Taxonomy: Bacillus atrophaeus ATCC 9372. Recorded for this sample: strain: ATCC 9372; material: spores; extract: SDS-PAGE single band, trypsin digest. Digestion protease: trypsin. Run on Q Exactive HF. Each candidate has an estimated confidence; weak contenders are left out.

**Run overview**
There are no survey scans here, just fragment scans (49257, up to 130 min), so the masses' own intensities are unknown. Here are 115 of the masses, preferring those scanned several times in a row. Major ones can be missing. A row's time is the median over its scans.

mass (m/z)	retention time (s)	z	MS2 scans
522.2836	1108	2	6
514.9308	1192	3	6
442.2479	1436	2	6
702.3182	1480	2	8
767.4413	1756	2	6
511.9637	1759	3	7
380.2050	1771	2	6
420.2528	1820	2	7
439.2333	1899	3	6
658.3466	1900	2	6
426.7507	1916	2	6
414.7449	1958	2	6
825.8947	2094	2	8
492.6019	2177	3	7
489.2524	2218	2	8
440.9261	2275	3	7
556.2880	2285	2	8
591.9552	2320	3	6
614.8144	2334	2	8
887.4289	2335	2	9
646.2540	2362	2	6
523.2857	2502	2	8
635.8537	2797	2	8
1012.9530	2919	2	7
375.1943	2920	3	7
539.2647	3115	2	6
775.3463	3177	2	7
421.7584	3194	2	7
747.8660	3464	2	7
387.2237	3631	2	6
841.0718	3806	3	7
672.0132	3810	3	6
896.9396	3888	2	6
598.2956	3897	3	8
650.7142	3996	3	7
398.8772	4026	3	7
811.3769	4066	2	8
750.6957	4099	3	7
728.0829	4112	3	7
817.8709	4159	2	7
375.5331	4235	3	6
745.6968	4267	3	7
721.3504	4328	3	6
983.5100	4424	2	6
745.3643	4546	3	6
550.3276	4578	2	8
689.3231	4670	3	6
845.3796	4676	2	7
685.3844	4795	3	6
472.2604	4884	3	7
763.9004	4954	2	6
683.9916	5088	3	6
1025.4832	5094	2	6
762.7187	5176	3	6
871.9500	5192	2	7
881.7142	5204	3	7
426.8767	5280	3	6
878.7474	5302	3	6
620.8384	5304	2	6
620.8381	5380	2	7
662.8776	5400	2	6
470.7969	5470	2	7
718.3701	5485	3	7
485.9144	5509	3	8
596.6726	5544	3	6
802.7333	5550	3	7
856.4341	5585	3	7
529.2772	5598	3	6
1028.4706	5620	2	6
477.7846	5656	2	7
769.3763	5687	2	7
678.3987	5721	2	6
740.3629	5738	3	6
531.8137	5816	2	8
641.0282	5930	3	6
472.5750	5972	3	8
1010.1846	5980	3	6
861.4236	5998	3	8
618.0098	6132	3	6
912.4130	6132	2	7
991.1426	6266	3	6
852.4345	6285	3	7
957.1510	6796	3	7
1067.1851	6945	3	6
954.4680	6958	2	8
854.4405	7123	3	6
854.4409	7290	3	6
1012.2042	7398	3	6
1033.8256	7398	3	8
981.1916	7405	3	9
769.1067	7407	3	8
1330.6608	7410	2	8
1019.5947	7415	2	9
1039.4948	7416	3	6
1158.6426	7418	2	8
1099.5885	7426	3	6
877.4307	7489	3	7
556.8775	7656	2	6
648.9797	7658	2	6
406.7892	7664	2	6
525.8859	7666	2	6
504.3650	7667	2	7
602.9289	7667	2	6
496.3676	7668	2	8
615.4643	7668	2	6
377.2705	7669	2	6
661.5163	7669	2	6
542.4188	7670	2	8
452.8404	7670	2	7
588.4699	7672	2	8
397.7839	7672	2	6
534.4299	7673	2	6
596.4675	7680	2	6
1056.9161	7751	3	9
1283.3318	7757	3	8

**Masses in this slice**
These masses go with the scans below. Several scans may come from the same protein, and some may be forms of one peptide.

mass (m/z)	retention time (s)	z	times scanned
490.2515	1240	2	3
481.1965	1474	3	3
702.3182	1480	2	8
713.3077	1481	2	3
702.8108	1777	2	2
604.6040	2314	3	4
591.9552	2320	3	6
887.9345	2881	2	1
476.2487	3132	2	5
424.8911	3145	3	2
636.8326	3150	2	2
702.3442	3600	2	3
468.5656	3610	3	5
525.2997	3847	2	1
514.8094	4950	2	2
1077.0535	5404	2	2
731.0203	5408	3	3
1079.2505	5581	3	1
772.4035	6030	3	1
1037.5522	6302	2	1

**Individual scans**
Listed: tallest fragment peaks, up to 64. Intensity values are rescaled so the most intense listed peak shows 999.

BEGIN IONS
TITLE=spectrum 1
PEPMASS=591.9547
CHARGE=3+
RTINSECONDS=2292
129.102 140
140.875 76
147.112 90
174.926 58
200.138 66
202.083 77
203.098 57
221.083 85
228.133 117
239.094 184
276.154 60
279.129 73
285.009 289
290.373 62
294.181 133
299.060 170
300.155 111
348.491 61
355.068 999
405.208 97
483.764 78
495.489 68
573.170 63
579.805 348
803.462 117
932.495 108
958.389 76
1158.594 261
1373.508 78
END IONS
Fragment ions: y1-H2O (129.102) | y1 (147.112) | a2 (200.138) | b2 (228.133) | y2 (276.154) | y11^2 (579.805) | y8 (803.462) | y9 (932.495) | y11 (1158.594)
Peptide: INSDGEPEEGAASKIEK
Conf.: 90%
Alternatives: n/a

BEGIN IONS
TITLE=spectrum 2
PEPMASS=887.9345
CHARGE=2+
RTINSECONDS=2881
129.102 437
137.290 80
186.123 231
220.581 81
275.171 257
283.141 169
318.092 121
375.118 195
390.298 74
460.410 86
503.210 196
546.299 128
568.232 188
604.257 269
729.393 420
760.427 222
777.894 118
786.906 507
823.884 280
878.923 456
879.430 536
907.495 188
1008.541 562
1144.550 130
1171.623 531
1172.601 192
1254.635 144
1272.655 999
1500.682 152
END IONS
Fragment ions: y1-H2O (129.102) | GK internal (186.123) | y3 (275.171) | b3 (318.092) | b4 (375.118) | b5 (503.210) | y5 (546.299) | b6 (604.257) | y13^2 (729.393) | y7 (760.427) | y14-H2O^2 (777.894) | y14^2 (786.906) | precursor-H2O^2 (878.923) | precursor-NH3^2 (879.430) | y8 (907.495) | y9 (1008.541) | y10 (1171.623) | y11-H2O (1254.635) | y11 (1272.655) | b13 (1500.682)
Peptide: SDDGKTYTFTIRDGAK
Conf.: 99%
Alternatives: n/a

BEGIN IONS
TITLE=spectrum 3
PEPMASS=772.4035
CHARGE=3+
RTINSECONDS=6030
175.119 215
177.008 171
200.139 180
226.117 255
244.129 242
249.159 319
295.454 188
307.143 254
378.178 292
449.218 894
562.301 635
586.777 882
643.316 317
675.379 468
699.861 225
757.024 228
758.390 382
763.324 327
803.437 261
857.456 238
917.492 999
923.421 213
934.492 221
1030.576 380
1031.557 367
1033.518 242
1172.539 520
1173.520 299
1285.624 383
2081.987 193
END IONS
Fragment ions: b2-H2O (226.117) | b2 (244.129) | y2 (307.143) | y3 (378.178) | y4 (449.218) | y5 (562.301) | b11^2 (586.777) | b12^2 (643.316) | y6 (675.379) | b13^2 (699.861) | y14^2 (758.390) | y7 (803.437) | y8 (917.492) | y9 (1030.576) | b11 (1172.539) | b12 (1285.624)
Peptide: DKTTKEPADADIINQIIAAC(+57.02)K
Conf.: 99%
Alternatives: n/a

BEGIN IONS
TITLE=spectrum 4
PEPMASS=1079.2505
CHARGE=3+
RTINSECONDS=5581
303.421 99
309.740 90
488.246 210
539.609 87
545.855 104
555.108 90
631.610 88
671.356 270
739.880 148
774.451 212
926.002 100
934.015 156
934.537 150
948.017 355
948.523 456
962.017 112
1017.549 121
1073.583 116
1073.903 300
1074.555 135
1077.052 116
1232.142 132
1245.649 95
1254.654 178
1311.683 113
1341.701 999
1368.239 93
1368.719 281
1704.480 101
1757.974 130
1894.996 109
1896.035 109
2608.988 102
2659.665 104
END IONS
Fragment ions: y14^2 (671.356) | y15^2 (739.880) | y8 (774.451) | b17^2 (948.017) | b17^2+i (948.523) | y19^2 (962.017) | y29^3 (1017.549) | precursor-NH3^3 (1073.583) | y11 (1074.555) | y21^2 (1077.052) | y24-H2O^2 (1245.649) | y24^2 (1254.654) | y14 (1341.701) | b26^2 (1368.239) | b16 (1757.974)
Peptide: GKTTLNINIKTEPFSLHPGLANDSVSGGVIR
Conf.: 90%
Alternatives: n/a

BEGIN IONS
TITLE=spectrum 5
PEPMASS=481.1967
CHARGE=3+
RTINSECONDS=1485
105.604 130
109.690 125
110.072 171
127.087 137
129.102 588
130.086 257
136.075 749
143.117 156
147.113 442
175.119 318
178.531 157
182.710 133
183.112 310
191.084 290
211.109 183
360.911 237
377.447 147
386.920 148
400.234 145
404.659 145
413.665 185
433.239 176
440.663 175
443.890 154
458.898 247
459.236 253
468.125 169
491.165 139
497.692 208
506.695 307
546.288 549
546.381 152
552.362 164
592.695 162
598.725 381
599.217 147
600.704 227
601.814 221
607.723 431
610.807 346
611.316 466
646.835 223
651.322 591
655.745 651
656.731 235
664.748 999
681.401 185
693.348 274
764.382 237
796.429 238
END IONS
Fragment ions: y1-H2O (129.102) | y1-NH3 (130.086) | y1 (147.113) | b2-NH3 (211.109) | y8-H2O^2 (404.659) | y8^2 (413.665) | y5 (433.239) | y10-H2O^2 (497.692) | y10^2 (506.695) | y12-H2O^2 (598.725) | y12-NH3^2 (599.217) | y12^2 (607.723) | y13-H2O^2 (655.745) | y13^2 (664.748)
Peptide: INSDGEPEEGAASK with a calcium ion in place of two protons (+37.947 Da); the site is not settled
Conf.: 40%
Alternatives: n/a

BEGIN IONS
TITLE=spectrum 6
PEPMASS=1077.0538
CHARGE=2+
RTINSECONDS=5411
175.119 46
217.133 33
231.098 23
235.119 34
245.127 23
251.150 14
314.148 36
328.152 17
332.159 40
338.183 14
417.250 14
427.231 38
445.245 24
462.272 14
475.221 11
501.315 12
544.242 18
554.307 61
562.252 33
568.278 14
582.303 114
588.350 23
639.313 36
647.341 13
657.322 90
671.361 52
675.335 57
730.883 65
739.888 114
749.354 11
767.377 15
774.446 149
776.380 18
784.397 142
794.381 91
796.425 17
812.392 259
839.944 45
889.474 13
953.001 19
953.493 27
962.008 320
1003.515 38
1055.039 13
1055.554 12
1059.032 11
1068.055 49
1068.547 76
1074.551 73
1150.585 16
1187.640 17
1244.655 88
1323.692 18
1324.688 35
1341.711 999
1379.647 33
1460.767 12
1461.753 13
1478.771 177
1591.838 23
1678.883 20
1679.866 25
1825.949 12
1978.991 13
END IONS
Relative to scan 4, the neutral mass is about 1082.64 Da lighter. Shared peaks include that scan's y8, y11, y14, y14^2, y15^2 and y19^2. Moved by the same mass: that scan's b16 to 675.335 (b6 here).
Fragment ions: y1 (175.119) | PF-CO internal (217.133) | b2 (231.098) | HP internal (235.119) | PF internal (245.127) | LH internal (251.150) | PFS-H2O internal (314.148) | b3 (328.152) | PFS internal (332.159) | SLH internal (338.183) | PFSL internal (445.245) | b4 (475.221) | y5 (501.315) | b5-H2O (544.242) | b5 (562.252) | PFSLH internal (582.303) | y6 (588.350) | a6 (647.341) | b6-H2O (657.322) | y14^2 (671.361) | b6 (675.335) | y15-H2O^2 (730.883) | y15^2 (739.888) | y8 (774.446) | a7 (784.397) | b7-H2O (794.381) | y16^2 (796.425) | b7 (812.392) | y17^2 (839.944) | y9 (889.474) | y19-H2O^2 (953.001) | y19-NH3^2 (953.493) | y19^2 (962.008) | y10 (1003.515) | precursor-H2O^2 (1068.055) | precursor-NH3^2 (1068.547) | y11 (1074.551) | b11 (1150.585) | y12 (1187.640) | y13 (1244.655) | y14-H2O (1323.692) | y14-NH3 (1324.688) | y14 (1341.711) | b13 (1379.647) | y15-H2O (1460.767) | y15-NH3 (1461.753) | y15 (1478.771) | y16 (1591.838) | y17 (1678.883) | y18 (1825.949) | b20 (1978.991)
Peptide: TEPFSLHPGLANDSVSGGVIR
Conf.: 99%
Alternatives: n/a

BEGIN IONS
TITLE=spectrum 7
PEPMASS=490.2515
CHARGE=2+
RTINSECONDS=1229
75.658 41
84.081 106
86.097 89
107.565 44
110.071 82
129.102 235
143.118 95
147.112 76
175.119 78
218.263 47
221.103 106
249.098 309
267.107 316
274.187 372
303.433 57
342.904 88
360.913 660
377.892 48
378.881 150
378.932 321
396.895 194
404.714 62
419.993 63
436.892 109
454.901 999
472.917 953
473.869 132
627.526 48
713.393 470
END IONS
Fragment ions: imm. H (110.071) | y1 (175.119) | b2-H2O (249.098) | b2 (267.107) | y2 (274.187) | y7 (713.393)
Peptide: EHPAVGDVR
Conf.: 90%
Alternatives: n/a

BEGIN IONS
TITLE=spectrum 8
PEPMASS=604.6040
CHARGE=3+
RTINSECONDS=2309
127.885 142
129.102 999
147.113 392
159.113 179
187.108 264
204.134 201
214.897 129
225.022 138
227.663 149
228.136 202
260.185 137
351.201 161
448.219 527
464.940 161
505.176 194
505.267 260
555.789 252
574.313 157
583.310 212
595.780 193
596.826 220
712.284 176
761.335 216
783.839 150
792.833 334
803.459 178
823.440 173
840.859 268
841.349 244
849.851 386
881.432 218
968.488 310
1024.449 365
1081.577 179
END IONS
Fragment ions: y1-H2O (129.102) | y1 (147.113) | b2 (228.136) | b14^2 (712.284) | y15-H2O^2 (783.839) | y15^2 (792.833) | y8 (803.459) | y16-H2O^2 (840.859) | y16-NH3^2 (841.349) | y16^2 (849.851)
Peptide: INSDGEPEEGAASKIEK plus a calcium ion in place of two protons (+37.947 Da), site not determined
Conf.: 40%
Alternatives: n/a

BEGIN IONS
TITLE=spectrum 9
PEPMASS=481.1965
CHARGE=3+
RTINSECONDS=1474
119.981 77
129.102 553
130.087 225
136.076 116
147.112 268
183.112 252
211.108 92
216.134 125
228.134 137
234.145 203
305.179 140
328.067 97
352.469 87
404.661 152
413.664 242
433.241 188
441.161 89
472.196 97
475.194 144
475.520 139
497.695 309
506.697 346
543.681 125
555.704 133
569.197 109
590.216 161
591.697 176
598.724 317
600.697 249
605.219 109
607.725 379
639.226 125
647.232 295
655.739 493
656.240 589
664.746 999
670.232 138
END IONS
Against scan 1, the neutral mass is about 332.27 Da lighter. The peaks in common include that scan's b2 and y1. Moved by the same mass, divided by the ion's charge: scan 1's y11^2 to 413.664 (y8^2 here).
Fragment ions: y1-H2O (129.102) | y1-NH3 (130.087) | y1 (147.112) | b2-NH3 (211.108) | y2-H2O (216.134) | b2 (228.134) | y2 (234.145) | y3 (305.179) | y8-H2O^2 (404.661) | y8^2 (413.664) | y5 (433.241) | precursor-H2O^3 (475.194) | precursor-NH3^3 (475.520) | y10-H2O^2 (497.695) | y10^2 (506.697) | y11-NH3^2 (555.704) | y12-H2O^2 (598.724) | y12^2 (607.725) | y13-H2O^2 (655.739) | y13-NH3^2 (656.240) | y13^2 (664.746)
Peptide: INSDGEPEEGAASK, carrying a calcium ion in place of two protons (+37.947 Da) at an undetermined site
Conf.: 90%
Alternatives: n/a

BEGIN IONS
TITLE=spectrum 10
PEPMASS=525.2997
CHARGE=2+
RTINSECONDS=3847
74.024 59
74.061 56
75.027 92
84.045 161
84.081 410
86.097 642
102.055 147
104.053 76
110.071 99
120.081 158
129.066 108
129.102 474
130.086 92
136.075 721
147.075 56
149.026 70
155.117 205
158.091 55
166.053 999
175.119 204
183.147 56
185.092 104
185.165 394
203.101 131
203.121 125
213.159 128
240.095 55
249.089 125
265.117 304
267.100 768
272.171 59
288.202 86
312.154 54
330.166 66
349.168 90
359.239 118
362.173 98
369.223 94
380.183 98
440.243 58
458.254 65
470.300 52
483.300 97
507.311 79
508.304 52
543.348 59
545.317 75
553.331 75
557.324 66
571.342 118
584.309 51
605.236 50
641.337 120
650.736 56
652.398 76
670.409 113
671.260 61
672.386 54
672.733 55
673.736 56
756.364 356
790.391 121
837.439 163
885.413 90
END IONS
Fragment ions: imm. T (74.061) | imm. E-H2O (84.045) | imm. K-NH3 (84.081) | imm. L/I (86.097) | imm. E (102.055) | imm. M (104.053) | y1 (166.053) | a2 (185.165) | y2-CH4SO (203.101) | b2 (213.159) | y2-H2O (249.089) | y2 (267.100) | ESI-H2O internal (312.154) | ESI internal (330.166) | y3-H2O (362.173) | y3 (380.183) | b4 (470.300) | b5 (557.324) | b6-H2O (652.398) | b6 (670.409) | y7 (837.439)
Peptide: VLKESILTM(+15.99)
Conf.: 99%
Alternatives: n/a

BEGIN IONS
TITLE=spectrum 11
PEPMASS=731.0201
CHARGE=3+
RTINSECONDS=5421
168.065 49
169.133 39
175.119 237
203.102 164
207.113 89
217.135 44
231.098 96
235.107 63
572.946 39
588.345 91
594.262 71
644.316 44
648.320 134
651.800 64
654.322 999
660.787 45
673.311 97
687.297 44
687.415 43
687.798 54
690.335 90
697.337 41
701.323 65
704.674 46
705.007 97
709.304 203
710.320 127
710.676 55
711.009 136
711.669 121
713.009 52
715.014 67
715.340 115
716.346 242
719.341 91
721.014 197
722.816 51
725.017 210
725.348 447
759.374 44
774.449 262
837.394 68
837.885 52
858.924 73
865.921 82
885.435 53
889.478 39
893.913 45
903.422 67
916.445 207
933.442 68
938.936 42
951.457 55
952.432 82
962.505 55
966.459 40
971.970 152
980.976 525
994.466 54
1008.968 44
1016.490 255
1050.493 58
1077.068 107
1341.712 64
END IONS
Fragment ions: -
Peptide: none found

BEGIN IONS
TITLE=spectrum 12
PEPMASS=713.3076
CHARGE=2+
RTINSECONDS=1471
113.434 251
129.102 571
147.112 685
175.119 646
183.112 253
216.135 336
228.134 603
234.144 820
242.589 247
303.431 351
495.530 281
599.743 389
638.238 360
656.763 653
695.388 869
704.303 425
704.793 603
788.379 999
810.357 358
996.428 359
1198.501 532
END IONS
Fragment ions: y1-H2O (129.102) | y1 (147.112) | y2-H2O (216.135) | b2 (228.134) | y2 (234.144) | y12^2 (599.743) | b6 (638.238) | y13^2 (656.763) | precursor-H2O^2 (704.303) | precursor-NH3^2 (704.793) | y8 (788.379) | y10 (996.428)
Peptide: INSDGEPEEGAASK with a sodium ion in place of a proton (+21.982 Da); the site is not settled
Conf.: 40%
Alternatives: n/a

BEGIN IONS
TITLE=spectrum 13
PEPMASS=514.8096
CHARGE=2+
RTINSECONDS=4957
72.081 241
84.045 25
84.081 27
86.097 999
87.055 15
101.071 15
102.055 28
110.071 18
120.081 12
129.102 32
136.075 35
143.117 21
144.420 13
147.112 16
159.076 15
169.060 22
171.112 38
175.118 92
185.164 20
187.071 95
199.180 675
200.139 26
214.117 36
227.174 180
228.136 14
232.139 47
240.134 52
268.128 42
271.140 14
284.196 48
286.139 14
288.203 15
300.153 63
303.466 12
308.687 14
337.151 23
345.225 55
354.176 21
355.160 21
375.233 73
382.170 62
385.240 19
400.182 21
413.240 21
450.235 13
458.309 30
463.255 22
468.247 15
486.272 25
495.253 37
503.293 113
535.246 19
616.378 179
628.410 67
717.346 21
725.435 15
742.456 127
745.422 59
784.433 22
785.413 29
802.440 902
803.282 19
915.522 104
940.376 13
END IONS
Fragment ions: imm. E-H2O (84.045) | imm. L/I (86.097) | imm. Q (101.071) | imm. E (102.055) | LG-CO internal (143.117) | GE-CO internal (159.076) | GE-H2O internal (169.060) | LG internal (171.112) | y1 (175.118) | GE internal (187.071) | a2 (199.180) | b2 (227.174) | b3 (284.196) | y2 (288.203) | LGE internal (300.153) | y5^2 (308.687) | y3 (375.233) | b4 (413.240) | y4-NH3 (486.272) | y4 (503.293) | y5 (616.378) | y6 (745.422) | y7-H2O (784.433) | y7-NH3 (785.413) | y7 (802.440) | y8 (915.522)
Peptide: LLGELQSLR
Conf.: 99%
Alternatives: n/a

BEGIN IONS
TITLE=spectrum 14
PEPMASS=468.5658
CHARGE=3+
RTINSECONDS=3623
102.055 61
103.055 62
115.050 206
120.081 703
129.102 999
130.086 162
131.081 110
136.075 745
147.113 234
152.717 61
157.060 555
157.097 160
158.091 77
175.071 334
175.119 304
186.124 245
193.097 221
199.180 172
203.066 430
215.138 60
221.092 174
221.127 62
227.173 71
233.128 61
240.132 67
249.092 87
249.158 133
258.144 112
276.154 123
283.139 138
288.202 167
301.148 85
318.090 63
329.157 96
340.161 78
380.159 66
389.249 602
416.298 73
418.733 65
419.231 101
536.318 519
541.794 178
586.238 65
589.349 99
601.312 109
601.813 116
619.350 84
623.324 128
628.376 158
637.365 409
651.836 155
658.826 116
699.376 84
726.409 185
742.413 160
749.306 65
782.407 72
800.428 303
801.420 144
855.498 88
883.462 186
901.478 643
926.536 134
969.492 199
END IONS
Against scan 2, this peptide measures about 371.18 Da lighter. Shared peaks include scan 2's b3. Moved by the same mass: that scan's y5 to 175.119 (y1 here), y7 to 389.249 (y3 here), y8 to 536.318 (y4 here), y9 to 637.365 (y5 here), y10 to 800.428 (y6 here).
Fragment ions: imm. F (120.081) | imm. Y (136.075) | y1-NH3 (158.091) | a2 (175.071) | y1 (175.119) | y3-H2O^2 (186.124) | b2 (203.066) | TI internal (215.138) | y2 (288.202) | DGK internal (301.148) | b3 (318.090) | y3 (389.249) | y4 (536.318) | y10^2 (601.312) | y10^2+i (601.813) | y5-H2O (619.350) | y5 (637.365) | y11^2 (658.826) | b7-H2O (749.306) | y6 (800.428) | y7-H2O (883.462) | y7 (901.478)
Peptide: SDDGKTYTFTIR
Conf.: 99%
Alternatives: n/a

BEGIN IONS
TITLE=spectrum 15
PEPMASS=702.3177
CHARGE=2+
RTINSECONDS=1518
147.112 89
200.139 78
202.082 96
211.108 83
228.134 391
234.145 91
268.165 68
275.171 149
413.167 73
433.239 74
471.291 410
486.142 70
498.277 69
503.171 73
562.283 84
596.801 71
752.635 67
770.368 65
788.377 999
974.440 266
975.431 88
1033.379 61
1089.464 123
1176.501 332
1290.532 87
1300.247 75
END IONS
Against scan 9, the neutral mass is about 37.95 Da lighter. Recurring here: that scan's b2, y1, y2 and y5.
Fragment ions: y1 (147.112) | a2 (200.139) | NS internal (202.082) | b2-NH3 (211.108) | b2 (228.134) | y2 (234.145) | b4-NH3 (413.167) | y5 (433.239) | y6 (562.283) | y8-H2O (770.368) | y8 (788.377) | y10 (974.440) | y11 (1089.464) | y12 (1176.501) | y13 (1290.532)
Peptide: INSDGEPEEGAASK
Conf.: 99%
Alternatives: n/a

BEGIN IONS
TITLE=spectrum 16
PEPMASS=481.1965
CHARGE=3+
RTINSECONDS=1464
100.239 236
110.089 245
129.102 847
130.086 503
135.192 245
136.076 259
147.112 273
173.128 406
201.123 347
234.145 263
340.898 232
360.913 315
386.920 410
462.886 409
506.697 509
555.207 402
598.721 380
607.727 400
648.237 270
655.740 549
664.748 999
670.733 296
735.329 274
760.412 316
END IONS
Fragment ions: y1-H2O (129.102) | y1-NH3 (130.086) | y1 (147.112) | y2 (234.145) | y10^2 (506.697) | y11-H2O^2 (555.207) | y12-H2O^2 (598.721) | y12^2 (607.727) | y13-H2O^2 (655.740) | y13^2 (664.748)
Peptide: INSDGEPEEGAASK, carrying a calcium ion in place of two protons (+37.947 Da) at an undetermined site
Conf.: 40%
Alternatives: n/a

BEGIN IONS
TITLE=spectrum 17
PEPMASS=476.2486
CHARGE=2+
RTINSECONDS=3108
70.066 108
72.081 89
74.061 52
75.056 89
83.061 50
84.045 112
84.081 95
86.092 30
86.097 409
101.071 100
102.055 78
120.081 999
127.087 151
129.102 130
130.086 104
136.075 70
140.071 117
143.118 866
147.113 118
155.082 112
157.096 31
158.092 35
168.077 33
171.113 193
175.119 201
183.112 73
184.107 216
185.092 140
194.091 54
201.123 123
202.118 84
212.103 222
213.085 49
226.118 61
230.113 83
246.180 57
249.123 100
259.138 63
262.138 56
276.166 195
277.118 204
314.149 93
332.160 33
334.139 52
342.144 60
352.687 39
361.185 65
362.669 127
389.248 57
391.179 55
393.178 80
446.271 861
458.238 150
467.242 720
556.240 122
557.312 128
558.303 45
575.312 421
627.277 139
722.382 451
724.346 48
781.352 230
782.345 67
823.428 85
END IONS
Fragment ions: imm. T (74.061) | imm. E-H2O (84.045) | imm. L/I (86.097) | a1 (101.071) | imm. E (102.055) | imm. F (120.081) | y1-NH3 (158.092) | y1 (175.119) | a2 (202.118) | b2-H2O (212.103) | b2-NH3 (213.085) | b2 (230.113) | TF internal (249.123) | y2-NH3 (259.138) | y2 (276.166) | FE internal (277.118) | FEG internal (334.139) | y6-H2O^2 (352.687) | y3 (389.248) | y4 (446.271) | precursor-H2O^2 (467.242) | y5 (575.312) | y6 (722.382) | y7 (823.428)
Peptide: QTFEGLTR
Conf.: 99%
Alternatives: n/a
Probable co-eluting peptide: GIGPAYMDK (2+, m/z 476.23): y1 (147.113) | b2 (171.113) | y2 (262.138) | y3 (393.178) | y4 (556.240) | y5 (627.277) | y7 (781.352)

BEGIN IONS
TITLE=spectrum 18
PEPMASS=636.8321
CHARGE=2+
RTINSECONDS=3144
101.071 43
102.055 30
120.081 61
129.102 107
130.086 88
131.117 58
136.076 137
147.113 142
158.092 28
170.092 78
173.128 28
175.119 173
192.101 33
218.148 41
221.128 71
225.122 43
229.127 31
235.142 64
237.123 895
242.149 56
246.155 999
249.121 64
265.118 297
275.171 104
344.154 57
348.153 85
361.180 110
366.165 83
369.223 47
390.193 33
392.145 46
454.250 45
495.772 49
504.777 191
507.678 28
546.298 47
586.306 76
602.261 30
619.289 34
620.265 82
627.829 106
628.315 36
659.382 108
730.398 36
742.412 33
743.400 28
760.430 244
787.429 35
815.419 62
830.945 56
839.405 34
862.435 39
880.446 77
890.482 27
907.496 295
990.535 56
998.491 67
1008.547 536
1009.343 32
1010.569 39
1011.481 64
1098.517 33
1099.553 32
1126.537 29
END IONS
Against scan 2, the neutral mass is about 502.20 Da lighter. The peaks in common include scan 2's y3, y5, y7, y8 and y9. Shifted by that mass: that scan's b13 to 998.491 (b8 here).
Fragment ions: imm. F (120.081) | y1-H2O (129.102) | y1-NH3 (130.086) | imm. Y (136.076) | y1 (147.113) | y2 (218.148) | TF-CO internal (221.128) | a2 (237.123) | TF internal (249.121) | b2 (265.118) | y3 (275.171) | b3-H2O (348.153) | b3 (366.165) | y4 (390.193) | y8^2 (454.250) | y9-H2O^2 (495.772) | y9^2 (504.777) | y5 (546.298) | y10^2 (586.306) | precursor-H2O^2 (627.829) | precursor-NH3^2 (628.315) | y6 (659.382) | y7-H2O (742.412) | y7-NH3 (743.400) | y7 (760.430) | y8 (907.496) | y9-H2O (990.535) | b8 (998.491) | y9 (1008.547) | b10 (1126.537)
Peptide: TYTFTIRDGAK
Conf.: 99%
Alternatives: n/a

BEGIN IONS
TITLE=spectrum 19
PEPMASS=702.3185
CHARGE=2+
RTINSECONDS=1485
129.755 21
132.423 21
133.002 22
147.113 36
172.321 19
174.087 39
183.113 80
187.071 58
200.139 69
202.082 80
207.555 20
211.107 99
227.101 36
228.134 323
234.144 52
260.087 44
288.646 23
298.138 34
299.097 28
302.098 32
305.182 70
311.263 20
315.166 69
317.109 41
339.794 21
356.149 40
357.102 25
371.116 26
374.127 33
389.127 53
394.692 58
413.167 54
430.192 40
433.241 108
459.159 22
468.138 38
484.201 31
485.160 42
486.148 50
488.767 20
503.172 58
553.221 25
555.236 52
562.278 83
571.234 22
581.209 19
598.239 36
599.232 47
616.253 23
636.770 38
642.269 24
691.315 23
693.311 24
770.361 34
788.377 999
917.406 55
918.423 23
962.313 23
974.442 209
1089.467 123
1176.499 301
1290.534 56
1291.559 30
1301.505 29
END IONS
Same precursor as scan 15. The peaks in common include that scan's y2, y5, y6, y8, y10, y11, y12 and y13.
Fragment ions: y1 (147.113) | NS-CO internal (174.087) | GE internal (187.071) | a2 (200.139) | NS internal (202.082) | b2-NH3 (211.107) | EP internal (227.101) | b2 (228.134) | y2 (234.144) | SDG internal (260.087) | b3-NH3 (298.138) | NSD-H2O internal (299.097) | DGE internal (302.098) | y3 (305.182) | b3 (315.166) | NSD internal (317.109) | NSDG internal (374.127) | SDGE internal (389.127) | y8^2 (394.692) | b4-NH3 (413.167) | b4 (430.192) | y5 (433.241) | PEEGA internal (484.201) | PEEGAA internal (555.236) | y6 (562.278) | b6-H2O (598.239) | b6-NH3 (599.232) | b6 (616.253) | y13-H2O^2 (636.770) | precursor-H2O^2 (693.311) | y8-H2O (770.361) | y8 (788.377) | y10 (974.442) | y11 (1089.467) | y12 (1176.499) | y13 (1290.534)
Peptide: INSDGEPEEGAASK
Conf.: 99%
Alternatives: n/a

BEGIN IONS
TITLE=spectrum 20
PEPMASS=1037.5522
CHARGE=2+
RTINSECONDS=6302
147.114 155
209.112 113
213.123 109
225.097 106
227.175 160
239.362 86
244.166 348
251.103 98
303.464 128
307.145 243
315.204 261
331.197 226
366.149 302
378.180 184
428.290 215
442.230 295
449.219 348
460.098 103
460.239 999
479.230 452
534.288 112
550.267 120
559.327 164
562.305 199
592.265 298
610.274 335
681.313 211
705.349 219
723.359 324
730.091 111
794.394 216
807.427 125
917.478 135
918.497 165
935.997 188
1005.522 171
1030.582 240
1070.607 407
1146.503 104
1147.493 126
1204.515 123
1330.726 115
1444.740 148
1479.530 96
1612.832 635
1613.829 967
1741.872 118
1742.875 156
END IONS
Fragment ions: y1 (147.114) | y2 (307.145) | b3 (331.197) | y3 (378.180) | b4-H2O (442.230) | y4 (449.219) | b4 (460.239) | y5 (562.305) | y8 (917.478) | y9 (1030.582) | y13 (1444.740) | y15 (1612.832) | y15+i (1613.829) | y16 (1741.872) | y16+i (1742.875)
Peptide: TTKEPADADIINQIIAAC(+57.02)K with an M+2 precursor
Conf.: 90%
Alternatives: n/a

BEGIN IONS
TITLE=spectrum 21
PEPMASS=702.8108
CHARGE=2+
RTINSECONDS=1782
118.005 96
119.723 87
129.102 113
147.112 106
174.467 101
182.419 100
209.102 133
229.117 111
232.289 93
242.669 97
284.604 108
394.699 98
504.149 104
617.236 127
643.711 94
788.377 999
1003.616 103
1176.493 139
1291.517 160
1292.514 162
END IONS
Against scan 19, this peptide measures about 0.98 Da heavier. Shared peaks include that scan's y1, y8 and y12. Moved by the same mass: that scan's b2 to 229.117, b6 to 617.236, y13 to 1291.517.
Fragment ions: y1-H2O (129.102) | y1 (147.112) | b2 (229.117) | b6 (617.236) | y8 (788.377) | y12 (1176.493) | y13 (1291.517) | y13+i (1292.514)
Peptide: IN(+0.98)SDGEPEEGAASK
Conf.: 85%
Alternatives: n/a

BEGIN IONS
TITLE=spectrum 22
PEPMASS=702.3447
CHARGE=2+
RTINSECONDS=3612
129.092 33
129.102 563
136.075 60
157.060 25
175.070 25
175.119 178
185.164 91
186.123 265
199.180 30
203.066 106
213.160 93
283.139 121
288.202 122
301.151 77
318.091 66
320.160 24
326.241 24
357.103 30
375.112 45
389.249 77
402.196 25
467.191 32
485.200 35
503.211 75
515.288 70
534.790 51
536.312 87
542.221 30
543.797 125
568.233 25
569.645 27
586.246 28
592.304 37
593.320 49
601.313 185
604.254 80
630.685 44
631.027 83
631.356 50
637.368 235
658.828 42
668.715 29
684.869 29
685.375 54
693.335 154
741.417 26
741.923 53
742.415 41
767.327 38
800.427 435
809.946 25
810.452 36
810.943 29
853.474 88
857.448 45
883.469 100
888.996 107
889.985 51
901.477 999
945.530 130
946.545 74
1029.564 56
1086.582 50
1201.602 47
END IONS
The same neutral mass as scan 14, in a different charge state and at about the same time. Recurring here: scan 14's y2, y3, y4, y5, y6, y7, y10^2 and y11^2.
Fragment ions: imm. Y (136.075) | a2 (175.070) | y1 (175.119) | GK internal (186.123) | b2 (203.066) | y2 (288.202) | DGK internal (301.151) | b3 (318.091) | b4-H2O (357.103) | b4 (375.112) | y3 (389.249) | DGKT internal (402.196) | b5-H2O (485.200) | b5 (503.211) | y8^2 (515.288) | y9-H2O^2 (534.790) | y4 (536.312) | y9^2 (543.797) | b6-H2O (586.246) | y10-H2O^2 (592.304) | y10^2 (601.313) | b6 (604.254) | y5 (637.368) | y11^2 (658.828) | precursor-H2O^2 (693.335) | b7 (767.327) | y6 (800.427) | y7-H2O (883.469) | y7 (901.477) | y8 (1029.564) | y9 (1086.582) | y10 (1201.602)
Peptide: SDDGKTYTFTIR
Conf.: 99%
Alternatives: n/a

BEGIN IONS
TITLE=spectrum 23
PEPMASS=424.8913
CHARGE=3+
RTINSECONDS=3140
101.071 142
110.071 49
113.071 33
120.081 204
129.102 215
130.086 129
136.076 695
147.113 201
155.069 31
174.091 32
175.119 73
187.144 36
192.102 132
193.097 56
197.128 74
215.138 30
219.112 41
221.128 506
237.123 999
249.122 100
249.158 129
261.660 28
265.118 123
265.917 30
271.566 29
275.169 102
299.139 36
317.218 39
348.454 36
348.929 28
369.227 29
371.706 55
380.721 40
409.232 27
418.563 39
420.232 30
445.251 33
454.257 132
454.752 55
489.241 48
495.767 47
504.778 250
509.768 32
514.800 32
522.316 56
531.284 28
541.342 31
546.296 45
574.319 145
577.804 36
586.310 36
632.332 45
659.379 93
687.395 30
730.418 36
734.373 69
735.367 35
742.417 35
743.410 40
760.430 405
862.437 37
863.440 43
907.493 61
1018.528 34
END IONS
Same neutral mass as scan 18, in a different charge state and at about the same time. Recurring here: that scan's y3, y5, y6, y7, y8, y8^2, y9^2 and y10^2.
Fragment ions: imm. F (120.081) | y1-H2O (129.102) | y1-NH3 (130.086) | imm. Y (136.076) | y1 (147.113) | TI-CO internal (187.144) | TI-H2O internal (197.128) | TI internal (215.138) | TF-CO internal (221.128) | a2 (237.123) | TF internal (249.122) | b2 (265.118) | y3 (275.169) | y7^2 (380.721) | y8-H2O^2 (445.251) | y8^2 (454.257) | y9-H2O^2 (495.767) | y9^2 (504.778) | y5 (546.296) | y10-NH3^2 (577.804) | y10^2 (586.310) | y6 (659.379) | y7-H2O (742.417) | y7-NH3 (743.410) | y7 (760.430) | y8 (907.493)
Peptide: TYTFTIRDGAK
Conf.: 99%
Alternatives: n/a

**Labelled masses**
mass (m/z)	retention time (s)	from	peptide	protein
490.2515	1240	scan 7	EHPAVGDVR	Aminotransferase (A0ABM5LUG0)
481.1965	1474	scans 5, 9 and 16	INSDGEPEEGAASK with a calcium ion in place of two protons (+37.947 Da) (unlocalised)	Oligopeptide ABC transporter (Binding lipoprotein) (A0ABM5LUU7)
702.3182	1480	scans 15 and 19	INSDGEPEEGAASK	Oligopeptide ABC transporter (Binding lipoprotein) (A0ABM5LUU7)
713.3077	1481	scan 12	INSDGEPEEGAASK + a sodium ion in place of a proton (+21.982 Da) (site open) (only a guess)	Oligopeptide ABC transporter (Binding lipoprotein) (A0ABM5LUU7), if the peptide is right
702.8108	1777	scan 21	IN(+0.98)SDGEPEEGAASK	Oligopeptide ABC transporter (Binding lipoprotein) (A0ABM5LUU7)
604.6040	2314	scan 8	INSDGEPEEGAASKIEK and a calcium ion in place of two protons (+37.947 Da), position not fixed by the fragments (only a guess)	Oligopeptide ABC transporter (Binding lipoprotein) (A0ABM5LUU7), if the peptide is right
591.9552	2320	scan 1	INSDGEPEEGAASKIEK	Oligopeptide ABC transporter (Binding lipoprotein) (A0ABM5LUU7)
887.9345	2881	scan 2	SDDGKTYTFTIRDGAK	Oligopeptide ABC transporter (Binding lipoprotein) (A0ABM5LUU7)
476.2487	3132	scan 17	QTFEGLTR	Oligopeptide ABC transporter (Binding lipoprotein) (A0ABM5LUU7)
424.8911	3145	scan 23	TYTFTIRDGAK	Oligopeptide ABC transporter (Binding lipoprotein) (A0ABM5LUU7)
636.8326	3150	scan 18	TYTFTIRDGAK	Oligopeptide ABC transporter (Binding lipoprotein) (A0ABM5LUU7)
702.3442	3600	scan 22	SDDGKTYTFTIR	Oligopeptide ABC transporter (Binding lipoprotein) (A0ABM5LUU7)
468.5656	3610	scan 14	SDDGKTYTFTIR	Oligopeptide ABC transporter (Binding lipoprotein) (A0ABM5LUU7)
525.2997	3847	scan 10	VLKESILTM(+15.99)	Aminotransferase (A0ABM5LUG0)
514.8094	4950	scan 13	LLGELQSLR	Aminotransferase (A0ABM5LUG0)
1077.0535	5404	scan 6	TEPFSLHPGLANDSVSGGVIR	Oligopeptide ABC transporter (Binding lipoprotein) (A0ABM5LUU7)
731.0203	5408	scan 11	not assigned	-
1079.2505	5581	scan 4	GKTTLNINIKTEPFSLHPGLANDSVSGGVIR	Oligopeptide ABC transporter (Binding lipoprotein) (A0ABM5LUU7)
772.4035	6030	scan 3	DKTTKEPADADIINQIIAAC(+57.02)K	Aminotransferase (A0ABM5LUG0)
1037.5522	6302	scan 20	TTKEPADADIINQIIAAC(+57.02)K with an M+2 precursor	Aminotransferase (A0ABM5LUG0)

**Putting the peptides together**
- Scans 1, 2, 4, 6, 9, 14, 15, 17, 18, 19, 21, 22 and 23: 8 peptides of Oligopeptide ABC transporter (Binding lipoprotein) (BATR1942_03350, A0ABM5LUU7). These scans cover residues 38-109 of its 545 residues. Scans 5, 8, 12 and 16 may belong here too.
- Scans 3, 7, 10, 13 and 20: 5 peptides of Aminotransferase (BATR1942_02230, A0ABM5LUG0). These scans cover residues 346-363, 376-396 and 435-443 of its 443 residues.